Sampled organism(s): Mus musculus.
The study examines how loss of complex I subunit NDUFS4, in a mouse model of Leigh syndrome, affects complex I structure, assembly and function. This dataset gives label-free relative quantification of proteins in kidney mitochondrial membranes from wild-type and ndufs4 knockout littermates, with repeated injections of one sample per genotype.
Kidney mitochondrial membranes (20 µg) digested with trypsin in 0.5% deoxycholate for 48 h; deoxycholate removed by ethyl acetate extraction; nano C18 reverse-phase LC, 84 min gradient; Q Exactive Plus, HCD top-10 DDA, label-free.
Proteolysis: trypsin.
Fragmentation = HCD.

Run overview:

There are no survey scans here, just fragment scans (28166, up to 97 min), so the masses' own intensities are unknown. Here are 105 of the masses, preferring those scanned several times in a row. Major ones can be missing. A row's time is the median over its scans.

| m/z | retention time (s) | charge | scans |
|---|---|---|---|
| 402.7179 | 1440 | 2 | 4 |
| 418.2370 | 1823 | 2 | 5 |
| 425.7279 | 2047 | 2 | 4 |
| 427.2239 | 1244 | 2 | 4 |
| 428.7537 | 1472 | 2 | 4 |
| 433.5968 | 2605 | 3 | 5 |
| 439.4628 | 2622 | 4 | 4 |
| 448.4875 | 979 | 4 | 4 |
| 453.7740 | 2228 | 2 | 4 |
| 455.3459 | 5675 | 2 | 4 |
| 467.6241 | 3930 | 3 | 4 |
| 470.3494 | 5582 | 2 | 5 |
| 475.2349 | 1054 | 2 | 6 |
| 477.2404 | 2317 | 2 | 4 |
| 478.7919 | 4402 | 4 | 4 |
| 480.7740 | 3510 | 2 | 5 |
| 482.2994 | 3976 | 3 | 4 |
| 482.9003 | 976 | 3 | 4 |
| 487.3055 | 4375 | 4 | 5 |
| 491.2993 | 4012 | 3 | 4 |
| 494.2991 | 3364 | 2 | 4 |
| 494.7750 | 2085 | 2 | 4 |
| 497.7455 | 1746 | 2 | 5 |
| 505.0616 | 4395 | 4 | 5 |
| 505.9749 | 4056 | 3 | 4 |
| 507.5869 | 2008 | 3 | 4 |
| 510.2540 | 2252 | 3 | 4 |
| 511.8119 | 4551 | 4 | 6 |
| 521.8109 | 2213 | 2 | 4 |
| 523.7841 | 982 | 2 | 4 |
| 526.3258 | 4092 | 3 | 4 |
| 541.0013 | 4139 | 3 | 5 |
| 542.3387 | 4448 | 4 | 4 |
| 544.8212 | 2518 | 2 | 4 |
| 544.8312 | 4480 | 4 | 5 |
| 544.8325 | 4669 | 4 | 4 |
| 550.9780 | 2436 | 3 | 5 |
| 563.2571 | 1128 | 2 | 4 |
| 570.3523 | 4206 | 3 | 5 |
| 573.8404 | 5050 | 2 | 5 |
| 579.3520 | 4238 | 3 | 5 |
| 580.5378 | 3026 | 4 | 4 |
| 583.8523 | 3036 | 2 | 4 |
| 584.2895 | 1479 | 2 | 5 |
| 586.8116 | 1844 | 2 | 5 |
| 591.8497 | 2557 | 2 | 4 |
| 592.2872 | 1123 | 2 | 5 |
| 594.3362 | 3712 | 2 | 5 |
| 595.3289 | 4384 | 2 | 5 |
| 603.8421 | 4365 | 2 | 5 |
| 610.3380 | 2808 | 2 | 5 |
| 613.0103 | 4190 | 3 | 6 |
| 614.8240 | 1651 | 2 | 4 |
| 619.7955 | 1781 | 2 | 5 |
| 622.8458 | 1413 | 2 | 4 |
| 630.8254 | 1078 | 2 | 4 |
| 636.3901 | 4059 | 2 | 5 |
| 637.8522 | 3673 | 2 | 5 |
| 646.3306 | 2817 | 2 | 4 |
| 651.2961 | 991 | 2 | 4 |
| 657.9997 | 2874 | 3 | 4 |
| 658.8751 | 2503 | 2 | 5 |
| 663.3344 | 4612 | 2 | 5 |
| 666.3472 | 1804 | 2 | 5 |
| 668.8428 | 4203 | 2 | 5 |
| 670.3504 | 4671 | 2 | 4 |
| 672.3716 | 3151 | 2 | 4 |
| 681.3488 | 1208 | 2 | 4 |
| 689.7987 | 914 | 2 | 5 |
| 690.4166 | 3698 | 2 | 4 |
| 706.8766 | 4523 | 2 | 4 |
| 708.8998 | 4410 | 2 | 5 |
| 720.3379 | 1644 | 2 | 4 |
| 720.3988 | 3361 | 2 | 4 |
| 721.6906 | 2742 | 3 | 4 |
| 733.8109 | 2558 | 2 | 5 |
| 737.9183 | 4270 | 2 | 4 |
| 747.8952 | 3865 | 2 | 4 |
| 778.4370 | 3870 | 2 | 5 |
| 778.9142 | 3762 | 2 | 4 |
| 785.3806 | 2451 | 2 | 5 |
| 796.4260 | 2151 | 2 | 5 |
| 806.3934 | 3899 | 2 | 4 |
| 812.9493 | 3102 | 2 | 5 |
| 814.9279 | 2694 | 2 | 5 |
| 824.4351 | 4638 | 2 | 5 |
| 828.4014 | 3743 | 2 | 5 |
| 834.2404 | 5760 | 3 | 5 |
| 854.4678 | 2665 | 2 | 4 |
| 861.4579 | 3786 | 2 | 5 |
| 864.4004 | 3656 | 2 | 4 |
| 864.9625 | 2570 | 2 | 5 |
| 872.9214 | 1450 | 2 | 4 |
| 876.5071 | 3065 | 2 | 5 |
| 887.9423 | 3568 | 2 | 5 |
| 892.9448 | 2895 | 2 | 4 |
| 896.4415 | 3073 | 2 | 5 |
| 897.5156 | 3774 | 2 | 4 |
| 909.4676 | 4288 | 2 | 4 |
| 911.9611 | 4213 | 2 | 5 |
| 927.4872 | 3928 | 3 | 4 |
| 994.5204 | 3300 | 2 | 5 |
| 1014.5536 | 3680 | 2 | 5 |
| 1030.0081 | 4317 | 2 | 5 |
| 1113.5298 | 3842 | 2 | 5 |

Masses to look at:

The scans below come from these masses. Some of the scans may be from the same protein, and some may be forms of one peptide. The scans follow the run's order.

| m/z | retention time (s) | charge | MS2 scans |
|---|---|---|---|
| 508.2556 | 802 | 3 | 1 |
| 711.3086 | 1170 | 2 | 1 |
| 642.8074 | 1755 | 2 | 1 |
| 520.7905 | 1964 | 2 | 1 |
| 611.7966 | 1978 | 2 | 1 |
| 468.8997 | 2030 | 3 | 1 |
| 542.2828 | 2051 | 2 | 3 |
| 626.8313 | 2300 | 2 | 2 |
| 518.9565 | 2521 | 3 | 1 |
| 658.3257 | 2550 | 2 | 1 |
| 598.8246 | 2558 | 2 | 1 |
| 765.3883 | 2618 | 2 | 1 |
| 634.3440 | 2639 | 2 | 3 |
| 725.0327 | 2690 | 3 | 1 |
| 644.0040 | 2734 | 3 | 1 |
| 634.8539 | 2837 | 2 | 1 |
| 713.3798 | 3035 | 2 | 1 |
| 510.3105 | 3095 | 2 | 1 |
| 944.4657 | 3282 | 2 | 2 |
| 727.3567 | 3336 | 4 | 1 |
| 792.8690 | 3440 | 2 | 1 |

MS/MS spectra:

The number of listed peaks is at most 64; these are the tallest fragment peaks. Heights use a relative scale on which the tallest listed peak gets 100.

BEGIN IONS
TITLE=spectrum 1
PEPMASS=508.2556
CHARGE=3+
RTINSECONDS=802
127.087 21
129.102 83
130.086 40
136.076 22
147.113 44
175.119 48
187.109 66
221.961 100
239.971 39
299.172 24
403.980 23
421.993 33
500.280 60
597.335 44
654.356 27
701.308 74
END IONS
First choice: KDEVDGGPAGPPGGAAK (prob. 0.90)
From: Cell cycle control protein 50A (Tmem30a, Q8VEK0)
Fragment matches: y1-H2O = 129.102, b7 = 701.308, y6 = 500.280, y7 = 597.335, y1 = 147.113, y1-NH3 = 130.086, y8 = 654.356, y7++ = 299.172

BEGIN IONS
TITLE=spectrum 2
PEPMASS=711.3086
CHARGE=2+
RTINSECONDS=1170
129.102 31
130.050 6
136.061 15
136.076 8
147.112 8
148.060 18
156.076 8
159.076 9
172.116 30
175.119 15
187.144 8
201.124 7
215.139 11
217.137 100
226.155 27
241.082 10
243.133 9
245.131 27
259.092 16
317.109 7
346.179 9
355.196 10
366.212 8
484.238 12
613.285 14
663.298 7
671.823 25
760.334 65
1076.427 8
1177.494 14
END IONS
First choice: MLTGSGDPKEEEE (prob. 0.85)
From: Cytochrome b-c1 complex subunit 6, mitochondrial (Uqcrh, P99028)
Fragment matches: a2 = 217.137, y6 = 760.334, b2 = 245.131, internal PK = 226.155, y1 = 148.060, y2-H2O = 259.092, internal PKEEE = 613.285, y11 = 1177.494, internal PKEE = 484.238, internal LT = 215.139, internal PKE = 355.196, internal TG = 159.076, b3 = 346.179, internal LT-CO = 187.144, y10 = 1076.427, internal GSGD = 317.109, y1-H2O = 130.050

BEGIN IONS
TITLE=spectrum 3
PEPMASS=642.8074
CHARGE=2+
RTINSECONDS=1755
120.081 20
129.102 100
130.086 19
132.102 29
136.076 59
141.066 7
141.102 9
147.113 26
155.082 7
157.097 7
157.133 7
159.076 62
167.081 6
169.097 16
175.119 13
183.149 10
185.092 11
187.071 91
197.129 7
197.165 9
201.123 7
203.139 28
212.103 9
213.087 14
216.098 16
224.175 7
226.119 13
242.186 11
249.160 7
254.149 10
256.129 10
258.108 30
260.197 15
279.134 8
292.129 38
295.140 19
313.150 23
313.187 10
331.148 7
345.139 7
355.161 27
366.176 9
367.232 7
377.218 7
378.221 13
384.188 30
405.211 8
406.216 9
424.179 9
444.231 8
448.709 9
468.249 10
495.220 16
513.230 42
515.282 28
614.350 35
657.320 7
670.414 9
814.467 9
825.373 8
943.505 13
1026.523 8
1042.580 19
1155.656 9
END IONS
First choice: DAAPASQEPSQAL (prob. 0.99)
From: Acyl-coenzyme A diphosphatase NUDT19 (Nudt19, P11930)
Fragment matches: b2 = 187.071, a2 = 159.076, b6 = 513.230, b3 = 258.108, internal PASQ = 384.188, y1 = 132.102, y5 = 515.282, y2 = 203.139, b4 = 355.161, internal PSQ = 313.150, internal PSQ-H2O = 295.140, b6-H2O = 495.220, internal PAS = 256.129, y3-H2O = 313.187, internal SQE = 345.139

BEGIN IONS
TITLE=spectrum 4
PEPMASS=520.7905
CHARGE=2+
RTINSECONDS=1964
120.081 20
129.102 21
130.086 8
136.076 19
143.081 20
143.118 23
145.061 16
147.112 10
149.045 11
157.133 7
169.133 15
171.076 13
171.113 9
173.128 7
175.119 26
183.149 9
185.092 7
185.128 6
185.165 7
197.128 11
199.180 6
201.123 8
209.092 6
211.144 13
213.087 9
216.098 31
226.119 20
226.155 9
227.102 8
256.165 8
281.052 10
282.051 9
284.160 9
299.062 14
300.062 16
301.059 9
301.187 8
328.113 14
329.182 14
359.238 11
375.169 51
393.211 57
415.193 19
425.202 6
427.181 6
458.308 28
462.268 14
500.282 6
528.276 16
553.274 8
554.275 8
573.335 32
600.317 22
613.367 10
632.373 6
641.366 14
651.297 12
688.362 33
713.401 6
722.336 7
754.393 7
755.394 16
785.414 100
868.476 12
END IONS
First choice: AALPDDVALR (prob. 0.99)
From: Acyl-coenzyme A diphosphatase NUDT19 (Nudt19, P11930)
Fragment matches: y7 = 785.414, y7++ = 393.211, y6 = 688.362, y5 = 573.335, y4 = 458.308, y1 = 175.119, b2 = 143.081, internal PDD = 328.113, y3 = 359.238, b3 = 256.165, internal PDDV = 427.181

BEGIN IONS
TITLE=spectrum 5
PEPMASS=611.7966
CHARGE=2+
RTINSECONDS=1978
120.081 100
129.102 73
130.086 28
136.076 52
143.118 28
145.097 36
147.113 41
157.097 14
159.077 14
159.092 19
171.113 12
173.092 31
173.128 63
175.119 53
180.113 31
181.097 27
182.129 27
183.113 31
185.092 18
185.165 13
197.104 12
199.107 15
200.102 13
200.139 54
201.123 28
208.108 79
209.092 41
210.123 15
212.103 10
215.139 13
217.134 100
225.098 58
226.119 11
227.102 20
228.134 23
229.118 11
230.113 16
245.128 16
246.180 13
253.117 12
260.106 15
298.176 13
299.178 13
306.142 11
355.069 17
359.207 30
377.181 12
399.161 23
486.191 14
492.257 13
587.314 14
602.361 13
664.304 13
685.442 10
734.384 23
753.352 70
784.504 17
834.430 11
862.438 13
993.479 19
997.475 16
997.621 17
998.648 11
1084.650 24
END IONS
First choice: QPPFPGLSHGDA (prob. 0.75)
From: Acyl-coenzyme A diphosphatase NUDT19 (Nudt19, P11930), if the peptide is right
Fragment matches: imm(F) = 120.081, b2-H2O = 208.108, y8 = 753.352, b2-NH3 = 209.092, y4 = 399.161, y10 = 997.475, y5 = 486.191, internal PGLSH = 492.257, y8++ = 377.181, b3-NH3 = 306.142, b2 = 226.119

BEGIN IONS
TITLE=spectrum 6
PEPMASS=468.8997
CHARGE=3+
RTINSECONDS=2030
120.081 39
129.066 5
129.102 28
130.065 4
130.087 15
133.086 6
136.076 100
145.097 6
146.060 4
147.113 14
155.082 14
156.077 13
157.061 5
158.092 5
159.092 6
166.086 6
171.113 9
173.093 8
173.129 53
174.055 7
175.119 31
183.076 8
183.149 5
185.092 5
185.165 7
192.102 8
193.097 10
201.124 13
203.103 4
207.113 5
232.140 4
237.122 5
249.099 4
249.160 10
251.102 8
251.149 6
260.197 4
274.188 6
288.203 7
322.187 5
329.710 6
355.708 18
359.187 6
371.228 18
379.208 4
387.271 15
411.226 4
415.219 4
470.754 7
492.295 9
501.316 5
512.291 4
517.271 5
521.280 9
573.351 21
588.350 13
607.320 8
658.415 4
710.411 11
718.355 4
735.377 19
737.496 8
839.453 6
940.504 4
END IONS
First choice: EAYTTEHWLVR (prob. 0.99)
From: Dolichyl-diphosphooligosaccharide--protein glycosyltransferase subunit STT3A (Stt3a, P46978)
Fragment matches: imm(Y) = 136.076, y1 = 175.119, y4 = 573.351, y5++ = 355.708, y3 = 387.271, y5 = 710.411, y8++ = 521.280, b2-H2O = 183.076, a2 = 173.093, y7++ = 470.754, y6 = 839.453, y2 = 274.188, imm(W) = 159.092, y1-NH3 = 158.092, y6-H2O++ = 411.226, y7 = 940.504

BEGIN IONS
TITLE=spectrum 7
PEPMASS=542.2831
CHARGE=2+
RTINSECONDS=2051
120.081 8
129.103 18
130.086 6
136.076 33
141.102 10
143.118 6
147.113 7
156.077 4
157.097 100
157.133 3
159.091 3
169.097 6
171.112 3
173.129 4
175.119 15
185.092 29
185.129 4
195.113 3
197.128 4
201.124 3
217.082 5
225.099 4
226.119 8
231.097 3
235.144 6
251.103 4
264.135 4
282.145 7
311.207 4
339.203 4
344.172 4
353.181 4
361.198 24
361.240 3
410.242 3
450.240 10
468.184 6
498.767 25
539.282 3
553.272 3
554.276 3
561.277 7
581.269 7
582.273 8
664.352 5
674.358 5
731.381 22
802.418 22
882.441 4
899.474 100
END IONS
First choice: SPPAGLAEWR (prob. 0.99)
From: Acyl-coenzyme A diphosphatase NUDT19 (Nudt19, P11930)
Fragment matches: y8 = 899.474, a2 = 157.097, b2 = 185.092, y9++ = 498.767, y2 = 361.198, y7 = 802.418, y6 = 731.381, y1 = 175.119, internal PA-CO = 141.102, y8++ = 450.240, internal PAG = 226.119, b3 = 282.145, y4 = 561.277, internal GL-CO = 143.118, internal PA = 169.097, y5 = 674.358, y8-NH3 = 882.441, y2-NH3 = 344.172, b4 = 353.181, b3-H2O = 264.135, internal LA = 185.129, internal PAGL = 339.203, internal LA-CO = 157.133, internal GL = 171.112, internal PAGLAE = 539.282, internal PP = 195.113, imm(W) = 159.091, internal PAGLA = 410.242

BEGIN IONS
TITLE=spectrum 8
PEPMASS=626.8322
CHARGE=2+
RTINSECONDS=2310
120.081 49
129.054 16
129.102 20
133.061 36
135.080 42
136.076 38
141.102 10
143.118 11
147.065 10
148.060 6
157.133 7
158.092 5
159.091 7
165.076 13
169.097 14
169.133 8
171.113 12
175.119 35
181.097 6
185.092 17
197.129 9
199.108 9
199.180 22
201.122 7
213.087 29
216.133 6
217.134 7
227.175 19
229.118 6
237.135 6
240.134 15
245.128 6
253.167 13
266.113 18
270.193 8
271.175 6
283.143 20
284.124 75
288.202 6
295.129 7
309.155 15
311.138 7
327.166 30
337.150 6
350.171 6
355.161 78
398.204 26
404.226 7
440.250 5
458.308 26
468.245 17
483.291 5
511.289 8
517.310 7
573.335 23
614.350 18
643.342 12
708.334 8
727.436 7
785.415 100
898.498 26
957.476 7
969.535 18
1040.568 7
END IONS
Relative to scan 4, the neutral mass is about 212.08 Da heavier. Recurring here: that scan's y1, y4, y5 and y7. Moved by the same mass: that scan's b2 to 355.161 (b4 here), b3 to 468.245 (b5 here).
First choice: DPAALPDDVALR (prob. 0.99)
From: Acyl-coenzyme A diphosphatase NUDT19 (Nudt19, P11930)
Fragment matches: y7 = 785.415, b4 = 355.161, b3 = 284.124, y1 = 175.119, a4 = 327.166, b2 = 213.087, y8 = 898.498, y4 = 458.308, y5 = 573.335, y9 = 969.535, b3-H2O = 266.113, a2 = 185.092, b5 = 468.245, internal PAA = 240.134, internal PA = 169.097, internal VA = 171.113, internal VA-CO = 143.118, internal PA-CO = 141.102, y2-H2O = 270.193, y10 = 1040.568, y2-NH3 = 271.175, y2 = 288.202, b4-H2O = 337.150, y1-NH3 = 158.092, a5 = 440.250

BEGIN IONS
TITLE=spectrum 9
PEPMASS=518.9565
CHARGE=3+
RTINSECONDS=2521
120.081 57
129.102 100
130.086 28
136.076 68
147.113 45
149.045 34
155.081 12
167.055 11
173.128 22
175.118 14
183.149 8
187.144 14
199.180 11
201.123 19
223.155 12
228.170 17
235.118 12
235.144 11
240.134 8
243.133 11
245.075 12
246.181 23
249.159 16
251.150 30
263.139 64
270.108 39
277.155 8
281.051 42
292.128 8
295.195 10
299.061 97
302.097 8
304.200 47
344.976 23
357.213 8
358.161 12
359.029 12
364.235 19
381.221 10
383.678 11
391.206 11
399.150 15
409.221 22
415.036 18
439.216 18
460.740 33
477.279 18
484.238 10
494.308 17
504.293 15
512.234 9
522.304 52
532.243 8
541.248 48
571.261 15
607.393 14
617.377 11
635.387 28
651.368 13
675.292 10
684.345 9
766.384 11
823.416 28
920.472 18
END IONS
First choice: GTIHLLPGDELYVK (prob. 0.99)
From: Acyl-coenzyme A diphosphatase NUDT19 (Nudt19, P11930)
Fragment matches: y1-H2O = 129.102, imm(Y) = 136.076, b5 = 522.304, y1 = 147.113, internal PGD = 270.108, y8++ = 460.740, y7 = 823.416, b6 = 635.387, y1-NH3 = 130.086, y2 = 246.181, b4 = 409.221, internal IHL = 364.235, y8 = 920.472, y2-H2O = 228.170, a5 = 494.308, b5-H2O = 504.293, internal PGDE = 399.150, a6 = 607.393, y5 = 651.368, internal DEL = 358.161, b6-H2O = 617.377, b4-H2O = 391.206, internal PGDEL = 512.234, internal GDE = 302.097

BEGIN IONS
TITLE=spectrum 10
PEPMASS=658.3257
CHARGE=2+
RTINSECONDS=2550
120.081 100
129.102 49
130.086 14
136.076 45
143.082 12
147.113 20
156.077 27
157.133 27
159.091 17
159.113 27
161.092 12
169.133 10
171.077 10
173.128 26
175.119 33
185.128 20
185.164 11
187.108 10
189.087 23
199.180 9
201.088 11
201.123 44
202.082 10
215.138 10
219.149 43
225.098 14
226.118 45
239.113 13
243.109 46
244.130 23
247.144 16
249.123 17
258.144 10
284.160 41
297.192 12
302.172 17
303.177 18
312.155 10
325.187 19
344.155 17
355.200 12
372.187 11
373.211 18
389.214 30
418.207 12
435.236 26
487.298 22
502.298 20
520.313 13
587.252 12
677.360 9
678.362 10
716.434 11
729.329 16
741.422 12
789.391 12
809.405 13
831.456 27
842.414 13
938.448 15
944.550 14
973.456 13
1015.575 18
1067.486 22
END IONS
First choice: AATVMLAAGWTHS (prob. 0.99)
From: Acyl-coenzyme A diphosphatase NUDT19 (Nudt19, P11930)
Fragment matches: y2 = 243.109, b3-H2O = 226.118, b3 = 244.130, b4-H2O = 325.187, y3 = 344.155, imm(W) = 159.091, y7 = 729.329, y2-H2O = 225.098, y8 = 842.414, y9 = 973.456, b2 = 143.082, y5 = 587.252

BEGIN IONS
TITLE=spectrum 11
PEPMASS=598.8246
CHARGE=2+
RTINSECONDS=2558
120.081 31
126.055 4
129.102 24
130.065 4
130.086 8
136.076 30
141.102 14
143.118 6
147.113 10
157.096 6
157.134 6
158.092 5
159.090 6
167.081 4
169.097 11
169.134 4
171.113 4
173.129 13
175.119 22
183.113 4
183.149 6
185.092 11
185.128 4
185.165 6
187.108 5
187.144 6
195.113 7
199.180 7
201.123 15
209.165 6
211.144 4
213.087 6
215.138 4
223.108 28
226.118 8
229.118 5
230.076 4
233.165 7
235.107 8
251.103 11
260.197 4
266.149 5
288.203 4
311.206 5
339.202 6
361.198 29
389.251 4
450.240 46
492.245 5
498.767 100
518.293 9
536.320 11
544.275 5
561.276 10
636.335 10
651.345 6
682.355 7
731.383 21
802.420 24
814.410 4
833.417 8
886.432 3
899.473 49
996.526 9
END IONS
Relative to scan 7, this peptide measures about 113.08 Da heavier. The peaks in common include that scan's y1, y2, y4, y6, y7, y8, y8++ and y9++.
First choice: LSPPAGLAEWR (prob. 0.99)
From: Acyl-coenzyme A diphosphatase NUDT19 (Nudt19, P11930)
Fragment matches: y9++ = 498.767, y8 = 899.473, y8++ = 450.240, y2 = 361.198, y7 = 802.420, y1 = 175.119, y6 = 731.383, b2 = 201.123, internal PA-CO = 141.102, a2 = 173.129, internal PA = 169.097, internal SP = 185.092, y4 = 561.276, y9 = 996.526, internal PAG = 226.118, internal PP = 195.113, imm(W) = 159.090, internal GL-CO = 143.118, internal PAGL = 339.202, internal SP-CO = 157.096, internal LA-CO = 157.134, y1-NH3 = 158.092, internal PPA = 266.149, internal SP-H2O = 167.081, internal LA = 185.128, internal GL = 171.113, b2-H2O = 183.113

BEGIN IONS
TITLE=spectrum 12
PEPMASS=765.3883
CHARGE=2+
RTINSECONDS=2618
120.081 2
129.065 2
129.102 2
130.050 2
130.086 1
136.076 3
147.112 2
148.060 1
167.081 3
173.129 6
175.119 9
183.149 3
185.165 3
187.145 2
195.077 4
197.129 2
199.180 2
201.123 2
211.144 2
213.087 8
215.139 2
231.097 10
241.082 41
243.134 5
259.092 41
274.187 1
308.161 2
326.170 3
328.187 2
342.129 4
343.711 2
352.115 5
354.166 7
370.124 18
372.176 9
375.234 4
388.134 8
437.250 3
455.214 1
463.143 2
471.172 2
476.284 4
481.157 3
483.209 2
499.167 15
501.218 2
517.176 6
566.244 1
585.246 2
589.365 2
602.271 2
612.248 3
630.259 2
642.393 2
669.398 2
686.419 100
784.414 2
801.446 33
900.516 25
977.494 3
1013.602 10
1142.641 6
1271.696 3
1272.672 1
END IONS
First choice: EEEELVDPLTTVR (prob. 0.99)
From: Cytochrome b-c1 complex subunit 6, mitochondrial (Uqcrh, P99028)
Fragment matches: y6 = 686.419, b2-H2O = 241.082, b2 = 259.092, y7 = 801.446, y8 = 900.516, b3-H2O = 370.124, b4-H2O = 499.167, a2 = 231.097, y9 = 1013.602, y1 = 175.119, internal EEL = 372.176, b3 = 388.134, internal DP = 213.087, internal EEL-H2O = 354.166, b4 = 517.176, y10 = 1142.641, internal TV-CO = 173.129, internal EL = 243.134, y4 = 476.284, y3 = 375.234, y11 = 1271.696, internal PL-CO = 183.149, b5-H2O = 612.248, internal DPL = 326.170, internal TV = 201.123, internal LT = 215.139, b5 = 630.259, internal LT-H2O = 197.129, y6-NH3 = 669.398, internal PL = 211.144, y7-NH3 = 784.414, y5 = 589.365, a5 = 602.271, internal LT-CO = 187.145, internal LVD = 328.187, y6++ = 343.711, internal EEEL = 501.218, y2 = 274.187

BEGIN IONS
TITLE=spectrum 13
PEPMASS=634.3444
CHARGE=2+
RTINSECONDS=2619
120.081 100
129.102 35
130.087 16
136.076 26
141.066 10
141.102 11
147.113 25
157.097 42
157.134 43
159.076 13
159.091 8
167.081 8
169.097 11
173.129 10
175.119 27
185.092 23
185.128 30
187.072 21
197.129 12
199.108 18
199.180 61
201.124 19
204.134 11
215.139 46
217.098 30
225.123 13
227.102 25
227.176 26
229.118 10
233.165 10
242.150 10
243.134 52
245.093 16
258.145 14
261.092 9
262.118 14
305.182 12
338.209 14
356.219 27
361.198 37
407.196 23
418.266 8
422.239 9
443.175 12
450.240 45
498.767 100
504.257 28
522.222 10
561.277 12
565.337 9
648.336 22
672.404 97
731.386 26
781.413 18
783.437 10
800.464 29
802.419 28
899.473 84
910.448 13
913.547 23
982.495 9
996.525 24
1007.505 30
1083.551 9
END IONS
Compared with scan 11, the neutral mass is about 71.04 Da heavier. The peaks in common include scan 11's y2, y4, y6, y7, y8, y8++, y9 and y9++.
First choice: ALSPPAGLAEWR (prob. 0.99)
From: Acyl-coenzyme A diphosphatase NUDT19 (Nudt19, P11930)
Fragment matches: y9++ = 498.767, y8 = 899.473, y8++ = 450.240, a2 = 157.134, y2 = 361.198, b2 = 185.128, y7 = 802.419, y1 = 175.119, y6 = 731.386, y9 = 996.525, y4 = 561.277, internal AGL = 242.150, y10 = 1083.551, imm(W) = 159.091

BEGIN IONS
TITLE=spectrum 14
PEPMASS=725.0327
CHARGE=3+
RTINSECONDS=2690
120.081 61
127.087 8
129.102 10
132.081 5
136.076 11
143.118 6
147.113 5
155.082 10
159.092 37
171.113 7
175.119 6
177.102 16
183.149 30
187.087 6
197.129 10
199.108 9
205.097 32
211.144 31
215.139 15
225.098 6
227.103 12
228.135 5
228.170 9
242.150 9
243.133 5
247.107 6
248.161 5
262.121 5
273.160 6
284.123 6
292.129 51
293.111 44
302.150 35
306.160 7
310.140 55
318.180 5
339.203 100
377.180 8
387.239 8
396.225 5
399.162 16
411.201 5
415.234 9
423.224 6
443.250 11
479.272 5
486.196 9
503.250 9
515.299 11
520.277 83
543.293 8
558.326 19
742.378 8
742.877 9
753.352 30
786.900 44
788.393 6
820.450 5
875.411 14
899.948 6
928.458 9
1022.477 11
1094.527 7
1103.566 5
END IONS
First choice: FGLGPEPPRQPPFPGLSHGDA (prob. 0.90)
From: Acyl-coenzyme A diphosphatase NUDT19 (Nudt19, P11930)
Fragment matches: imm(F) = 120.081, y15++ = 786.900, internal FPG = 302.150, b2 = 205.097, y8 = 753.352, y4 = 399.162, a2 = 177.102, y5 = 486.196, internal FPGL = 415.234, y18++ = 928.458, y8++ = 377.180, y11 = 1094.527, y17++ = 899.948, b2-H2O = 187.087, internal GPE = 284.123, b3 = 318.180, internal PPRQ = 479.272, internal GLG = 228.135

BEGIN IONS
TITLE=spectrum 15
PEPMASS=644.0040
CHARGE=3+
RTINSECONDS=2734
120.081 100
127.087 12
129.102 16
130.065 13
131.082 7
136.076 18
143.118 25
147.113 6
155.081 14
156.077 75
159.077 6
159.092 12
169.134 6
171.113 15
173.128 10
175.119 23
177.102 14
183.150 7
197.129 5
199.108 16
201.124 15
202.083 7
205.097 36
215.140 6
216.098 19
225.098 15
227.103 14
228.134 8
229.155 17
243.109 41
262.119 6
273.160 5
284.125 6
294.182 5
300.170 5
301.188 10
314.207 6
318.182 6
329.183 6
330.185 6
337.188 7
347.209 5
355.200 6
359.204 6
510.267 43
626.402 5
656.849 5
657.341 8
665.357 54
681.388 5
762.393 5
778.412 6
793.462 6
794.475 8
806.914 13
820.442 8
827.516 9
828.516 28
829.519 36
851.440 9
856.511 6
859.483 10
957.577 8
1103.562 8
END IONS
Against scan 14, this peptide measures about 243.09 Da lighter. Recurring here: that scan's b2 and b3. Shifted by that mass, divided by the ion's charge: that scan's y4 to 156.077 (y1 here), y5 to 243.109 (y2 here), y8 to 510.267 (y5 here), y11 to 851.440 (y8 here), y15++ to 665.357 (y12++ here).
First choice: FGLGPEPPRQPPFPGLSH (prob. 0.99)
From: Acyl-coenzyme A diphosphatase NUDT19 (Nudt19, P11930)
Fragment matches: imm(F) = 120.081, y1 = 156.077, y12++ = 665.357, y5 = 510.267, y2 = 243.109, b2 = 205.097, internal GL-CO = 143.118, internal PE-CO = 199.108, internal LS = 201.124, y2-H2O = 225.098, internal GL = 171.113, internal GP = 155.081, a2 = 177.102, internal PE = 227.103, y15++ = 806.914, internal GP-CO = 127.087, internal LS-CO = 173.128, y8 = 851.440, internal GLG = 228.134, y6 = 657.341, y14++ = 778.412, internal GPE = 284.125, internal PGLS = 355.200, b3 = 318.182, y12-NH3++ = 656.849, b3-H2O = 300.170

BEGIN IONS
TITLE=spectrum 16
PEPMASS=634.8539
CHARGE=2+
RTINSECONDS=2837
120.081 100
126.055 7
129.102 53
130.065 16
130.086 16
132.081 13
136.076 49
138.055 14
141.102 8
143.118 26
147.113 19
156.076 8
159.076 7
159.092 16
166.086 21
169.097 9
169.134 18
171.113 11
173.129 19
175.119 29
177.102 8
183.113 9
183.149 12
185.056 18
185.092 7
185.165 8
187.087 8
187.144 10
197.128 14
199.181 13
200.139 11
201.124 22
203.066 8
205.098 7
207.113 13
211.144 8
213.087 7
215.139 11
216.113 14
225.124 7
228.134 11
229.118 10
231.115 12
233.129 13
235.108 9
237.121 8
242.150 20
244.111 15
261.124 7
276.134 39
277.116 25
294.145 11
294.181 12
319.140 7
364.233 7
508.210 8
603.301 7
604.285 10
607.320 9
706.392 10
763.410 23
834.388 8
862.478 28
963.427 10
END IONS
First choice: LLHDQVGVIQF (prob. 0.99)
From: Coatomer subunit alpha (Copa, Q8CIE6)
Fragment matches: imm(F) = 120.081, y2-H2O = 276.134, b8 = 862.478, y2-NH3 = 277.116, b7 = 763.410, y1 = 166.086, a2 = 199.181, y2 = 294.145, b6 = 706.392, b5 = 607.320, b3 = 364.233

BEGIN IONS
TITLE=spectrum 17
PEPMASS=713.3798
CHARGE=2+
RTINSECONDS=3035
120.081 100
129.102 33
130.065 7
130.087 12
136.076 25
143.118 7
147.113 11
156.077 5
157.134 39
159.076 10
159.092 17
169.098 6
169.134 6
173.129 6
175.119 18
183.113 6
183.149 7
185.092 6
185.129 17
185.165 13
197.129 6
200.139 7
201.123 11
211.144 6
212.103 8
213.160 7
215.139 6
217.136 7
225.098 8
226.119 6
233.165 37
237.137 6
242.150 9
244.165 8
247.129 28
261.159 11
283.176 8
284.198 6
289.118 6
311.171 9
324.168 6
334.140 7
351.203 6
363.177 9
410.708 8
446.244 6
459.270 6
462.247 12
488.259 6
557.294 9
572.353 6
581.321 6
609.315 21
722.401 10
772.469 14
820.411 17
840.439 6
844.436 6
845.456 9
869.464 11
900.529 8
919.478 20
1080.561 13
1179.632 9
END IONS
First choice: FLPGAHVFPGGVLD (prob. 0.55)
From: Acyl-coenzyme A diphosphatase NUDT19 (Nudt19, P11930), if the peptide is right
Fragment matches: imm(F) = 120.081, a2 = 233.165, y2 = 247.129, internal PGAHVF = 609.315, b11 = 1080.561, internal PGAHV = 462.247, b2 = 261.159, b8 = 869.464, b7 = 722.401, b12 = 1179.632, internal PGGV = 311.171, internal PGAH = 363.177, y6 = 557.294, internal PGG = 212.103, internal PGA = 226.119

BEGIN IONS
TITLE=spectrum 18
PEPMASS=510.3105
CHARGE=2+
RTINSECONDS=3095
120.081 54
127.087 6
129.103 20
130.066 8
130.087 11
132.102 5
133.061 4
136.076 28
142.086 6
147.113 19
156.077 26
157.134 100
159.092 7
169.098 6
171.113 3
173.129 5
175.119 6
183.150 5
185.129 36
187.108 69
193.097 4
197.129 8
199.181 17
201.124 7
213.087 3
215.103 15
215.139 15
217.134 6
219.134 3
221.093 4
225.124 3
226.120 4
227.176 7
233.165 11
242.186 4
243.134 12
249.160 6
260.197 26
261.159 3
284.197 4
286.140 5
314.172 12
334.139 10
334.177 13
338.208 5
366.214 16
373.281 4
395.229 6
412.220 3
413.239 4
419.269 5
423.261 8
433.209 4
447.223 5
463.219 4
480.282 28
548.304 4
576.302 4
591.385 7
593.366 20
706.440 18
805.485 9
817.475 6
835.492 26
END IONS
First choice: ALELLGYLK (prob. 0.99)
From: Small ribosomal subunit protein mS29 (Dap3, Q9ER88)
Fragment matches: a2 = 157.134, b2 = 185.129, y4 = 480.282, imm(Y) = 136.076, y2 = 260.197, y7 = 835.492, y5 = 593.366, y1-H2O = 129.103, y1 = 147.113, internal LL-CO = 199.181, internal LE-CO = 215.139, internal LGY = 334.177, b3 = 314.172, internal LE = 243.134, y1-NH3 = 130.087, y3 = 423.261, internal LL = 227.176, y7-H2O = 817.475, internal GY = 221.093, y2-H2O = 242.186, internal GY-CO = 193.097, internal ELLG = 413.239, internal LLG = 284.197, internal LE-H2O = 225.124, internal LG = 171.113

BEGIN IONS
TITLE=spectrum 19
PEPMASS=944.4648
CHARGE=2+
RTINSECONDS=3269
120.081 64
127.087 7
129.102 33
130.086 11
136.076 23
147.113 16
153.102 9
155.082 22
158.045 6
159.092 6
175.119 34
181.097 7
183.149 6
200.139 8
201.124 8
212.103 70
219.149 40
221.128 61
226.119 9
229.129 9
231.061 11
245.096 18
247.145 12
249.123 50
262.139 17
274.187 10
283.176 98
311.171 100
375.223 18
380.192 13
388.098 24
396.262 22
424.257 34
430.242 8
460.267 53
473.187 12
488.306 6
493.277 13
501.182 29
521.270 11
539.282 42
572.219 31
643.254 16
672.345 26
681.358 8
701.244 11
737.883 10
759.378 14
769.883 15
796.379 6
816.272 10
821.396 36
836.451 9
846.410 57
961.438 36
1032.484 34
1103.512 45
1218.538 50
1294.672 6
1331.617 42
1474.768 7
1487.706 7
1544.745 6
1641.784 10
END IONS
First choice: VFPGGVLDAADSSPDWVR (prob. 0.99)
From: Acyl-coenzyme A diphosphatase NUDT19 (Nudt19, P11930)
Fragment matches: internal PGGV = 311.171, internal PGG = 212.103, imm(F) = 120.081, y7 = 846.410, y3 = 460.267, y11 = 1218.538, y10 = 1103.512, internal PGGVLD = 539.282, y12 = 1331.617, a2 = 219.149, y16++ = 821.396, y8 = 961.438, y1 = 175.119, internal PGGVL = 424.257, y5 = 672.345, y6 = 759.378, b2 = 247.145, y2 = 274.187, y16 = 1641.784, y14 = 1487.706, imm(W) = 159.092, y15 = 1544.745

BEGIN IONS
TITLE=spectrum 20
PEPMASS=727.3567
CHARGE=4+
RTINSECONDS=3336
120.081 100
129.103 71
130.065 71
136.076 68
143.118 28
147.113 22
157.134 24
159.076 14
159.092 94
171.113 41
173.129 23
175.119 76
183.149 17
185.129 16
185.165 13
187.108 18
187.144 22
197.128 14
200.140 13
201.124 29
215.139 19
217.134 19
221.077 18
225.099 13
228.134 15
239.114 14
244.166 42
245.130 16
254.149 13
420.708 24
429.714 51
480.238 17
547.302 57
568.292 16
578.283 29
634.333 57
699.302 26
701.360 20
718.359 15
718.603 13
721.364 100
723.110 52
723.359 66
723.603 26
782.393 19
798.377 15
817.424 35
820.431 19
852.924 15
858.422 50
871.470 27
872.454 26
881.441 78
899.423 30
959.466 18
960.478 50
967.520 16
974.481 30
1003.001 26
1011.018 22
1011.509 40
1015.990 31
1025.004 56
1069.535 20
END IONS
First choice: (ac)-SSSSSWRRAATVMLAAGWTHSSPAGFR (prob. 0.90)
From: Acyl-coenzyme A diphosphatase NUDT19 (Nudt19, P11930)
Fragment matches: y7 = 721.364, imm(F) = 120.081, imm(W) = 159.092, b17++ = 881.441, y1 = 175.119, precursor-NH3++++ M+1 = 723.359, y5 = 547.302, y6 = 634.333, b19++ = 1025.004, precursor-NH3++++ = 723.110, y8++ = 429.714, y8 = 858.422, b19-H2O++ = 1015.990, b18++ = 974.481, internal TV = 201.124, y8-H2O++ = 420.708, internal LA-CO = 157.134, internal TV-CO = 173.129, y9 = 959.466, y9++ = 480.238, internal LA = 185.129, b16++ = 852.924, internal TH = 239.114, internal HS = 225.099

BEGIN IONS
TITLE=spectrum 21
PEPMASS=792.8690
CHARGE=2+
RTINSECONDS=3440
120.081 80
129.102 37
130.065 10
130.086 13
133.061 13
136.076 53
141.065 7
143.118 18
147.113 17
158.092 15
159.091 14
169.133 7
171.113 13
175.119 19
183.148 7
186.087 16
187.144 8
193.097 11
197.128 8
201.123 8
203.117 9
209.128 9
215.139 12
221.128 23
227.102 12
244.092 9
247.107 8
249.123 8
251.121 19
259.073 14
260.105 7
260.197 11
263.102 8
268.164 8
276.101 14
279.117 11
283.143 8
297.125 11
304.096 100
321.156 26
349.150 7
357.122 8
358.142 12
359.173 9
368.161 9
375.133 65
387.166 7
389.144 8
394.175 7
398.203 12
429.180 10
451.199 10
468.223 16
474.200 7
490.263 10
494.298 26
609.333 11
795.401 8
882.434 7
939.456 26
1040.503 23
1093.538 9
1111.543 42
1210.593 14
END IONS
First choice: DGMAVATGSWDSFLK (prob. 0.99)
From: Guanine nucleotide-binding protein G(I)/G(S)/G(T) subunit beta-2 (Gnb2, P62880) (or a close relative)
Fragment matches: b3 = 304.096, imm(F) = 120.081, b4 = 375.133, y10 = 1111.543, y1-H2O = 129.102, y8 = 939.456, y4 = 494.298, y9 = 1040.503, internal AV-CO = 143.118, y1 = 147.113, a3 = 276.101, imm(W) = 159.091, y1-NH3 = 130.086, internal AV = 171.113, y2 = 260.197, internal GMAV = 359.173, y10-H2O = 1093.538, y6 = 795.401, internal SWD = 389.144, b4-H2O = 357.122, y7 = 882.434, internal GMA = 260.105, b5 = 474.200

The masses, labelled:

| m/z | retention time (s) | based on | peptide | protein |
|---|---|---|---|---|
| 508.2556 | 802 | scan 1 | KDEVDGGPAGPPGGAAK | Tmem30a |
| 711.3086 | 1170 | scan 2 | MLTGSGDPKEEEE | Uqcrh |
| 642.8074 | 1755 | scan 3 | DAAPASQEPSQAL | Nudt19 |
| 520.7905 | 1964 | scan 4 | AALPDDVALR | Nudt19 |
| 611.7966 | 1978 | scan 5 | QPPFPGLSHGDA (uncertain) | Nudt19, if the peptide is right |
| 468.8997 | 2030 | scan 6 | EAYTTEHWLVR | Stt3a |
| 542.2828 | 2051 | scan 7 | SPPAGLAEWR | Nudt19 |
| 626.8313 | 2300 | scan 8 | DPAALPDDVALR | Nudt19 |
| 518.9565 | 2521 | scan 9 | GTIHLLPGDELYVK | Nudt19 |
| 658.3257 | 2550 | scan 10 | AATVMLAAGWTHS | Nudt19 |
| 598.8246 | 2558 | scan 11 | LSPPAGLAEWR | Nudt19 |
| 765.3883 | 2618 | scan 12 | EEEELVDPLTTVR | Uqcrh |
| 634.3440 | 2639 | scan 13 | ALSPPAGLAEWR | Nudt19 |
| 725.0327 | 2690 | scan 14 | FGLGPEPPRQPPFPGLSHGDA | Nudt19 |
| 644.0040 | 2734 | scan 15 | FGLGPEPPRQPPFPGLSH | Nudt19 |
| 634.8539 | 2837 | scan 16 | LLHDQVGVIQF | Copa |
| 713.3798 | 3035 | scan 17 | FLPGAHVFPGGVLD (uncertain) | Nudt19, if the peptide is right |
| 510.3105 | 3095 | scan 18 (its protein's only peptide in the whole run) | ALELLGYLK | Dap3 (rests on one peptide) |
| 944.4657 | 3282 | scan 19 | VFPGGVLDAADSSPDWVR | Nudt19 |
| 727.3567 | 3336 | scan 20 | (ac)-SSSSSWRRAATVMLAAGWTHSSPAGFR | Nudt19 |
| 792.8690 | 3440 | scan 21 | DGMAVATGSWDSFLK | Gnb2 (or a close relative) |

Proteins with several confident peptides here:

- Scans 2 and 12: 2 peptides of Cytochrome b-c1 complex subunit 6, mitochondrial (Uqcrh, P99028). These scans cover residues 9-32 of its 89 residues.
- Scans 3, 4, 7, 8, 9, 10, 11, 13, 14, 15, 19 and 20: 12 peptides of Acyl-coenzyme A diphosphatase NUDT19 (Nudt19, P11930). These scans cover residues 2-28, 46-63, 74-106, 126-148 and 280-293 of its 357 residues. Scans 5 and 17 may belong here too.